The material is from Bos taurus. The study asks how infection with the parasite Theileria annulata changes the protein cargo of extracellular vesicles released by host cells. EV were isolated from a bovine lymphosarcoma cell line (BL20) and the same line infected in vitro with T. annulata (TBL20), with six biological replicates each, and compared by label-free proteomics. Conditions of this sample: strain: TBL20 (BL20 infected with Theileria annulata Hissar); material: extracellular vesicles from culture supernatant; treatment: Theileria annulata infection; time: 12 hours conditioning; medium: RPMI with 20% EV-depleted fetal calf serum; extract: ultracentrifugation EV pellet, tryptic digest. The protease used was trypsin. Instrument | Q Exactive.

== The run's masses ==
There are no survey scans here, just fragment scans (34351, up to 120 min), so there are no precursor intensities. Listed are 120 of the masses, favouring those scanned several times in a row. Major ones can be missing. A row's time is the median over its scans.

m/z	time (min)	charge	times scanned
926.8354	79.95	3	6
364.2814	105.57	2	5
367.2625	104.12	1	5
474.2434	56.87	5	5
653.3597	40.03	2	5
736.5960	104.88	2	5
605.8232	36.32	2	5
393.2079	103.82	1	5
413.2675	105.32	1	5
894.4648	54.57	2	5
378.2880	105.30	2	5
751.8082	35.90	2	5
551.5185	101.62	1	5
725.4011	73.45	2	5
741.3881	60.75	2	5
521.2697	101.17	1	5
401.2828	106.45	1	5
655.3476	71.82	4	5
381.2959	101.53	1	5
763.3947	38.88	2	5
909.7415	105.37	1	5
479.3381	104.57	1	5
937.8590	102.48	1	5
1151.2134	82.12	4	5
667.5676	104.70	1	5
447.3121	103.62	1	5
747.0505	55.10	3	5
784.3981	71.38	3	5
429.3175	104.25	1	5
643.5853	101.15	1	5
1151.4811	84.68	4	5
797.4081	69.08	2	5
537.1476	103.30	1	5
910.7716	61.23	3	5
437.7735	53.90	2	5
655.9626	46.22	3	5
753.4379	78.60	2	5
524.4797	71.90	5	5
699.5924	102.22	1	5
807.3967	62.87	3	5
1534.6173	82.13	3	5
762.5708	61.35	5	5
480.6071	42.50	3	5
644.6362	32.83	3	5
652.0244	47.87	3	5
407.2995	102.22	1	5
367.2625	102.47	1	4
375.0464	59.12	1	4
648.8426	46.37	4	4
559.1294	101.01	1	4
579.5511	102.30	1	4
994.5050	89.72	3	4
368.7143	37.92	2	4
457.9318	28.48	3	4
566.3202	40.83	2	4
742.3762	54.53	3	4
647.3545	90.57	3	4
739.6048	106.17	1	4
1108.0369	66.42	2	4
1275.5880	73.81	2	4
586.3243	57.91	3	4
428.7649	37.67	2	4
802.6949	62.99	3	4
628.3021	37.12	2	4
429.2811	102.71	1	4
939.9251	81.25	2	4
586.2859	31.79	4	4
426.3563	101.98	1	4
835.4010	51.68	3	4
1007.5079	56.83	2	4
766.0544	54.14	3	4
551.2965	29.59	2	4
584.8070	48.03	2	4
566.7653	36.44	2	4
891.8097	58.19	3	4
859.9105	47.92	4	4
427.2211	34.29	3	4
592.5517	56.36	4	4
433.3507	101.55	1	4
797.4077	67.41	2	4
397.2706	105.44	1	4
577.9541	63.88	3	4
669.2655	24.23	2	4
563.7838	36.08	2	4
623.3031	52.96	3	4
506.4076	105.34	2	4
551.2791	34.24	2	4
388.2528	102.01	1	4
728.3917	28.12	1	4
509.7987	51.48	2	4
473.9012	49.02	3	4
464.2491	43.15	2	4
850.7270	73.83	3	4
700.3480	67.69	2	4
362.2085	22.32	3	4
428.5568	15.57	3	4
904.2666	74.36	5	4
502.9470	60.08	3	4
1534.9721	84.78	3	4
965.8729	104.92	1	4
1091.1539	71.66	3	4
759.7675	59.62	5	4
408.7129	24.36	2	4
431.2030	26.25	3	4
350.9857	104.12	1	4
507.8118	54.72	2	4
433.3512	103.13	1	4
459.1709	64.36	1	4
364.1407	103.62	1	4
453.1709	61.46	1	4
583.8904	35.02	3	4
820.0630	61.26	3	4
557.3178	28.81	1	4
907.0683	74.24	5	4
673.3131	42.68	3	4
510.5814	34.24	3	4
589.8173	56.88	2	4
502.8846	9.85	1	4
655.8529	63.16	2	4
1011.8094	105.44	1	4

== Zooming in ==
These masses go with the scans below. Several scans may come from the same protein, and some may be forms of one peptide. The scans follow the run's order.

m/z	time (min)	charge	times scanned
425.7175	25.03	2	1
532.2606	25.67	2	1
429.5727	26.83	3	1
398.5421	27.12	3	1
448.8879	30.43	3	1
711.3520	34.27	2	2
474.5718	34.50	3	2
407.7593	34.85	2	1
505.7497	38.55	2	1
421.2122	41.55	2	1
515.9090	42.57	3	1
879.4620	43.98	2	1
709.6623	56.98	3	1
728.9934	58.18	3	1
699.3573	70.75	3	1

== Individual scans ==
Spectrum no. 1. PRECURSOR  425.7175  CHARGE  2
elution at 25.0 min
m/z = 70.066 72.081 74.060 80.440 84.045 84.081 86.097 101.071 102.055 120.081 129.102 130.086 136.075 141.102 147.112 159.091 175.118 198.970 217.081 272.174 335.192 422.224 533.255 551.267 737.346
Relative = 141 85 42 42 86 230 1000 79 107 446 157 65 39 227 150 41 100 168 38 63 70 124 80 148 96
Top hit: IWESSTK - high, 99%
Source protein: Protein kinase C delta type (PRKCD, A0A3Q1MRR6)
Explained peaks: 147.11 y1, 335.19 y3, 422.22 y4, 551.27 y5, 737.35 y6, 129.10 y1-H2O, 130.09 y1-NH3, 533.26 y5-H2O, 272.17 a2, 217.08 int. ES, 74.06 T immonium, 84.05 E-H2O immonium, 84.08 K-NH3 immonium, 86.10 L/I immonium, 102.06 E immonium, 159.09 W immonium

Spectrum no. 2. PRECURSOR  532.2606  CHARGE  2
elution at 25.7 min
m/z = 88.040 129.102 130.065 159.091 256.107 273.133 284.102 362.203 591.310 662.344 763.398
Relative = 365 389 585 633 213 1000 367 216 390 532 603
Top hit: NWTAGTATNK - fairly high, 90%
Source protein: Serine incorporator 5 (SERINC5, F1N5T9)
Explained peaks: 362.20 y3, 591.31 y6, 662.34 y7, 763.40 y8, 129.10 y1-H2O, 284.10 b2-NH3, 273.13 a2, 159.09 W immonium

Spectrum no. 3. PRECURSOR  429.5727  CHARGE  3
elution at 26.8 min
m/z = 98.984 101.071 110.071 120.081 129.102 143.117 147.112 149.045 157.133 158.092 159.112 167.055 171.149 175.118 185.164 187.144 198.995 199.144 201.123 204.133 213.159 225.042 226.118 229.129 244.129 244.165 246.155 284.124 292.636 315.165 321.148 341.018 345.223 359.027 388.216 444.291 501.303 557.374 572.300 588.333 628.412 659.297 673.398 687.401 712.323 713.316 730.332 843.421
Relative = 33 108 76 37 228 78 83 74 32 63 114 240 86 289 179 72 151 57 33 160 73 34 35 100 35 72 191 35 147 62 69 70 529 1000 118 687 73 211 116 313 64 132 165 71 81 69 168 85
Top hit: KDEQTGAIVVAR - high, 99%
Source protein: MAGUK p55 subfamily member 7 (MPP7, A6QQZ7)
Explained peaks: 175.12 y1, 246.16 y2, 345.22 y3, 444.29 y4, 557.37 y5, 628.41 y6, 244.13 b2, 659.30 b6, 730.33 b7, 843.42 b8, 158.09 y1-NH3, 229.13 y2-NH3, 226.12 b2-H2O, 292.64 b5-H2O(2+), 321.15 b6-H2O(2+), 712.32 b7-H2O, 171.15 int. VV-CO, 185.16 int. IV-CO, 199.14 int. VV, 213.16 int. IV, 101.07 Q immonium

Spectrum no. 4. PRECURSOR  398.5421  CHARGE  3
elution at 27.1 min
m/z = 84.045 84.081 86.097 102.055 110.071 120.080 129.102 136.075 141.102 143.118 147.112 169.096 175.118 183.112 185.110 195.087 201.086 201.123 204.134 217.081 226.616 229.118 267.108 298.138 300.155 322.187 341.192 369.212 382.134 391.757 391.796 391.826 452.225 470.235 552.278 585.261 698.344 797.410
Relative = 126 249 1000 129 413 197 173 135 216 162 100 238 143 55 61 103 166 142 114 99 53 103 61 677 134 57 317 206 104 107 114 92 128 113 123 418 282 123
Top hit: PAEVVLDEHGK - high, 99%
Source protein: Serine incorporator 5 (SERINC5, F1N5T9)
Explained peaks: 147.11 y1, 204.13 y2, 341.19 y3, 470.24 y4, 585.26 y5, 698.34 y6, 797.41 y7, 169.10 b2, 298.14 b3, 129.10 y1-H2O, 452.23 y4-H2O, 226.62 y4-H2O(2+), 141.10 a2, 195.09 int. HG, 201.09 int. AE, 201.12 int. EV-CO, 229.12 int. EV, 267.11 int. EH, 300.16 int. AEV, 382.13 int. DEH, 84.05 E-H2O immonium, 84.08 K-NH3 immonium, 86.10 L/I immonium, 102.06 E immonium, 110.07 H immonium

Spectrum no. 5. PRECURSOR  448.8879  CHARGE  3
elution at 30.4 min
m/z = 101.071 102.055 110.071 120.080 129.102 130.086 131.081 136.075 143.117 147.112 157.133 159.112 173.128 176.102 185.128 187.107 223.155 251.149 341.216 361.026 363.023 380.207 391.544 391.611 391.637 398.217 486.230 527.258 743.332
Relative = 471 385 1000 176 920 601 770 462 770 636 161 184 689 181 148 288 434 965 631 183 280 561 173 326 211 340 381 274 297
Top hit: HLFETDVQNNK - high, 99%
Source protein: MAGUK p55 subfamily member 7 (MPP7, A6QQZ7)
Explained peaks: 147.11 y1, 131.08 y2(2+), 251.15 b2, 398.22 b3, 527.26 b4, 743.33 b6, 129.10 y1-H2O, 130.09 y1-NH3, 486.23 y4-NH3, 380.21 b3-H2O, 223.16 a2, 101.07 Q immonium, 102.06 E immonium, 110.07 H immonium, 120.08 F immonium

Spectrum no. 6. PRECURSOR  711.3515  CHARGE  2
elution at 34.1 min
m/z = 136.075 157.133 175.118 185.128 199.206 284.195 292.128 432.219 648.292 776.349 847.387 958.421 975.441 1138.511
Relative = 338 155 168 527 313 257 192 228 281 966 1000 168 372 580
Top hit: LAVYQAGASEGAER - high, 99%
Source protein: Apolipoprotein E (APOE, Q03247)
Explained peaks: 175.12 y1, 432.22 y4, 648.29 y6, 776.35 y8, 847.39 y9, 975.44 y10, 1138.51 y11, 185.13 b2, 284.20 b3, 958.42 y10-NH3, 157.13 a2, 292.13 int. YQ, 136.08 Y immonium

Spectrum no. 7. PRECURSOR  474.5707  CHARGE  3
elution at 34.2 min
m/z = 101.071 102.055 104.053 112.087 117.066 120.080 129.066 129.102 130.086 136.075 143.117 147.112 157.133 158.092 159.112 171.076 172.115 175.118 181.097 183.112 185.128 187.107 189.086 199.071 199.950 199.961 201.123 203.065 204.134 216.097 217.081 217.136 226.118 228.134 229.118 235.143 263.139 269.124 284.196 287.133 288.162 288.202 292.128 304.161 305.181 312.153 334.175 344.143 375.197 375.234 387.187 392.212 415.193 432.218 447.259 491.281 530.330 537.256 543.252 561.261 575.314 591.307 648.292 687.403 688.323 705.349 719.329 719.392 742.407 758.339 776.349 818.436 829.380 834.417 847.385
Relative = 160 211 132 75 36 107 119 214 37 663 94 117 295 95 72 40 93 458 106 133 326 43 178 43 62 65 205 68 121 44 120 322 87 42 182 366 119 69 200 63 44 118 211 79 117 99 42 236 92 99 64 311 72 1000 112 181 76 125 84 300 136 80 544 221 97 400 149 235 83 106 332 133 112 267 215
Same neutral mass as scan 6, in a different charge state and at about the same time. The peaks in common include scan 6's b2, b3, y1, y4, y6, y8 and y9.
Top hit: LAVYQAGASEGAER - high, 99%
Source protein: Apolipoprotein E (APOE, Q03247)
Explained peaks: 175.12 y1, 304.16 y2, 375.20 y3, 432.22 y4, 561.26 y5, 648.29 y6, 719.33 y7, 776.35 y8, 847.39 y9, 185.13 b2, 284.20 b3, 447.26 b4, 575.31 b5, 158.09 y1-NH3, 287.13 y2-NH3, 415.19 y4-NH3, 543.25 y5-H2O, 758.34 y8-H2O, 829.38 y9-H2O, 157.13 a2, 129.07 int. AG, 189.09 int. SE-CO, 199.07 int. SE-H2O, 216.10 int. GAS, 217.08 int. SE, 235.14 int. VY-CO, 263.14 int. VY, 292.13 int. YQ, 334.18 int. AVY, 101.07 Q immonium, 102.06 E immonium, 112.09 R-NH3 immonium, 136.08 Y immonium

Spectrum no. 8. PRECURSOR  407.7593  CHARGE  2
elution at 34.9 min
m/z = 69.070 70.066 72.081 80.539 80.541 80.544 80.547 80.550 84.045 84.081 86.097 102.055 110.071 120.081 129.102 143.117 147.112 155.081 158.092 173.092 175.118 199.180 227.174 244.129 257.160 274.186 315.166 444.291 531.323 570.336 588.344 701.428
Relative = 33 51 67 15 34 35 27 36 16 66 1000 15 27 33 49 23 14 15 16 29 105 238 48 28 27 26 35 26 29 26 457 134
Top hit: ILGSVAVR - high, 99%
Source protein: Insulin-like growth factor-binding protein 1 (IGFBP1, P24591)
Explained peaks: 175.12 y1, 274.19 y2, 444.29 y4, 531.32 y5, 588.34 y6, 701.43 y7, 227.17 b2, 158.09 y1-NH3, 257.16 y2-NH3, 570.34 y6-H2O, 199.18 a2, 244.13 int. GSV, 315.17 int. GSVA, 72.08 V immonium, 86.10 L/I immonium

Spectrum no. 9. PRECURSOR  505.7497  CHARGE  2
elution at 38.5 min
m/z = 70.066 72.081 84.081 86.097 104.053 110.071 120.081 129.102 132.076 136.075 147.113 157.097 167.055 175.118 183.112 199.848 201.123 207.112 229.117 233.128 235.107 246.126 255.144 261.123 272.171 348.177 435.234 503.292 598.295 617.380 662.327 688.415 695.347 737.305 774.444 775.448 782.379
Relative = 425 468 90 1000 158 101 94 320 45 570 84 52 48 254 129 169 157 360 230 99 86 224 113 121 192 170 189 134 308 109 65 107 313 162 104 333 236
Top hit: LDSPYYPR - high, 99%
Source protein: Protein kinase C delta type (PRKCD, A0A3Q1MRR6)
Explained peaks: 175.12 y1, 272.17 y2, 435.23 y3, 598.30 y4, 695.35 y5, 348.18 y5(2+), 782.38 y6, 229.12 b2, 255.14 y2-NH3, 201.12 a2, 233.13 int. PY-CO, 261.12 int. PY, 70.07 P immonium, 86.10 L/I immonium, 136.08 Y immonium

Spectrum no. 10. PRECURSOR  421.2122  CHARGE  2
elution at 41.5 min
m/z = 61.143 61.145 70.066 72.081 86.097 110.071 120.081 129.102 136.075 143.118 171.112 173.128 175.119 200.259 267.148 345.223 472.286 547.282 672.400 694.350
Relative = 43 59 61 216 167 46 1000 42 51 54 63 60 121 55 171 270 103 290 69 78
Top hit: FFSDGIR - high, 98%
Source protein: Inosine-5'-monophosphate dehydrogenase 2 (IMPDH2, Q3SWY3)
Explained peaks: 175.12 y1, 345.22 y3, 547.28 y5, 694.35 y6, 267.15 a2, 143.12 int. GI-CO, 171.11 int. GI, 86.10 L/I immonium, 120.08 F immonium

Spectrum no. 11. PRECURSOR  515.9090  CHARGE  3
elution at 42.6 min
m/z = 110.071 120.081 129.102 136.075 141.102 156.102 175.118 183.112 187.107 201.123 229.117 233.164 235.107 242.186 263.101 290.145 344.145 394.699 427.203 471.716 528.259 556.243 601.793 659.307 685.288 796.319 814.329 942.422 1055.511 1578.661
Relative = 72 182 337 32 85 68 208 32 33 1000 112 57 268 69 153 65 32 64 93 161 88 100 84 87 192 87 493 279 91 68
Top hit: DIDFLKEEEHDR - high, 99%
Source protein: Inosine-5'-monophosphate dehydrogenase 2 (IMPDH2, Q3SWY3)
Explained peaks: 175.12 y1, 290.15 y2, 427.20 y3, 556.24 y4, 685.29 y5, 814.33 y6, 942.42 y7, 471.72 y7(2+), 1055.51 y8, 528.26 y8(2+), 601.79 y9(2+), 659.31 y10(2+), 229.12 b2, 344.15 b3, 796.32 y6-H2O, 201.12 a2, 235.11 int. DF-CO, 242.19 int. LK, 263.10 int. DF, 110.07 H immonium, 120.08 F immonium

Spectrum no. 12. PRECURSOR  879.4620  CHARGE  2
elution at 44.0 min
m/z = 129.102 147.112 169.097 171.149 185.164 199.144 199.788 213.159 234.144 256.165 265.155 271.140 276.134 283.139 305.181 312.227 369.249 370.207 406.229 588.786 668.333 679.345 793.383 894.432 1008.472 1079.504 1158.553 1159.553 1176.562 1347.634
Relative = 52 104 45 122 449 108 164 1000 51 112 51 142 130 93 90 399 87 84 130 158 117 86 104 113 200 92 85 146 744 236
Top hit: VIVVGNPANTNC[Carbamidomethyl]LTASK - high, 99%
Source protein: Malate dehydrogenase, cytoplasmic (MDH1, Q3T145)
Explained peaks: 147.11 y1, 234.14 y2, 305.18 y3, 406.23 y4, 679.35 y6, 793.38 y7, 894.43 y8, 1008.47 y9, 1079.50 y10, 1176.56 y11, 588.79 y11(2+), 1347.63 y13, 213.16 b2, 312.23 b3, 129.10 y1-H2O, 1158.55 y11-H2O, 185.16 a2, 169.10 int. PA, 171.15 int. VV-CO, 199.14 int. VV, 256.17 int. VVG, 271.14 int. VGN, 283.14 int. NPA, 369.25 int. IVVG, 370.21 int. VVGN

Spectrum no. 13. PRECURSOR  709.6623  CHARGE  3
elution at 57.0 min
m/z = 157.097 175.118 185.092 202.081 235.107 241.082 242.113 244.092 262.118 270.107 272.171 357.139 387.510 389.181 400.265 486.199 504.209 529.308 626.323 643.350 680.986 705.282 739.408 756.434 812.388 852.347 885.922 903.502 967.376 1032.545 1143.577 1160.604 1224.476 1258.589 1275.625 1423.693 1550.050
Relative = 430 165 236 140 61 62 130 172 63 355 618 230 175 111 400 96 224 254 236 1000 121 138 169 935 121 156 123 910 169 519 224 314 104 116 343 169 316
Top hit: SPGDFSNFDQEFLNEKPR - high, 98%
Source protein: Protein kinase C delta type (PRKCD, A0A3Q1MRR6)
Explained peaks: 175.12 y1, 272.17 y2, 400.27 y3, 529.31 y4, 643.35 y5, 756.43 y6, 903.50 y7, 1032.55 y8, 1160.60 y9, 1275.63 y10, 812.39 y13(2+), 885.92 y14(2+), 185.09 b2, 242.11 b3, 357.14 b4, 504.21 b5, 705.28 b7, 852.35 b8, 967.38 b9, 1224.48 b11, 626.32 y5-NH3, 739.41 y6-NH3, 1143.58 y9-NH3, 486.20 b5-H2O, 157.10 a2, 202.08 int. SN, 235.11 int. FS, 244.09 int. DQ, 262.12 int. NF, 270.11 int. PGD

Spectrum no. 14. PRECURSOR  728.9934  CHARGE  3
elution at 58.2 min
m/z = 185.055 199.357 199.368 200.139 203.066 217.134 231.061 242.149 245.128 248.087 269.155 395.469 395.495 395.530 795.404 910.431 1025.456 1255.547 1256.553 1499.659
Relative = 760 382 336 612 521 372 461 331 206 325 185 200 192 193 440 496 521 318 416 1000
Top hit: DDQGAAKPFTEDDFQEMIK - fairly high, 90%
Source protein: MAGUK p55 subfamily member 7 (MPP7, A6QQZ7)
Explained peaks: 795.40 y6, 910.43 y7, 1025.46 y8, 1255.55 y10, 1499.66 y12, 231.06 b2, 203.07 a2, 200.14 int. AK, 217.13 int. PF-CO, 245.13 int. PF, 1256.55 y10+i

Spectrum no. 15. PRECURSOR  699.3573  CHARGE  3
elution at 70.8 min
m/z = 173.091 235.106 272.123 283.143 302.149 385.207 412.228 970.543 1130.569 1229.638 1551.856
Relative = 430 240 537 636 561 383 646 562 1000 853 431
Top hit: ATFYAAEIVC[Carbamidomethyl]GLQFLHQK - fairly high, 90%
Source protein: Protein kinase C delta type (PRKCD, A0A3Q1MRR6)
Explained peaks: 412.23 y3, 970.54 y8, 1130.57 y9, 1229.64 y10, 173.09 b2, 302.15 b3-H2O, 235.11 int. YA, 272.12 int. AAE, 385.21 int. AAEI

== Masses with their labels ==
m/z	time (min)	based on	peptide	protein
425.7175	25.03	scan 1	IWESSTK	PRKCD
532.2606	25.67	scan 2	NWTAGTATNK	SERINC5
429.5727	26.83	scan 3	KDEQTGAIVVAR	MPP7
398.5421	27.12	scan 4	PAEVVLDEHGK	SERINC5
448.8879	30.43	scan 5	HLFETDVQNNK	MPP7
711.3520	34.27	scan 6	LAVYQAGASEGAER	APOE
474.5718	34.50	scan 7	LAVYQAGASEGAER	APOE
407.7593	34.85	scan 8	ILGSVAVR	IGFBP1
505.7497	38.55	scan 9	LDSPYYPR	PRKCD
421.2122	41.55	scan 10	FFSDGIR	IMPDH2
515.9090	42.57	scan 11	DIDFLKEEEHDR	IMPDH2
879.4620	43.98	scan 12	VIVVGNPANTNC[Carbamidomethyl]LTASK	MDH1
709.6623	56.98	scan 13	SPGDFSNFDQEFLNEKPR	PRKCD
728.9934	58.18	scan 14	DDQGAAKPFTEDDFQEMIK	MPP7
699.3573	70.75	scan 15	ATFYAAEIVC[Carbamidomethyl]GLQFLHQK	PRKCD

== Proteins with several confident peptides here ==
- Scans 1, 9, 13 and 15: 4 peptides of Protein kinase C delta type (PRKCD, A0A3Q1MRR6). These scans cover residues 348-354, 461-478, 573-580 and 637-654 of its 687 residues.
- Scans 2 and 4: 2 peptides of Serine incorporator 5 (SERINC5, F1N5T9). These scans cover residues 181-190 and 281-291 of its 480 residues.
- Scans 3, 5 and 14: 3 peptides of MAGUK p55 subfamily member 7 (MPP7, A6QQZ7). These scans cover residues 155-166, 423-433 and 508-526 of its 576 residues.
- Scans 10 and 11: 2 peptides of Inosine-5'-monophosphate dehydrogenase 2 (IMPDH2, Q3SWY3). These scans cover residues 162-173 and 401-407 of its 514 residues.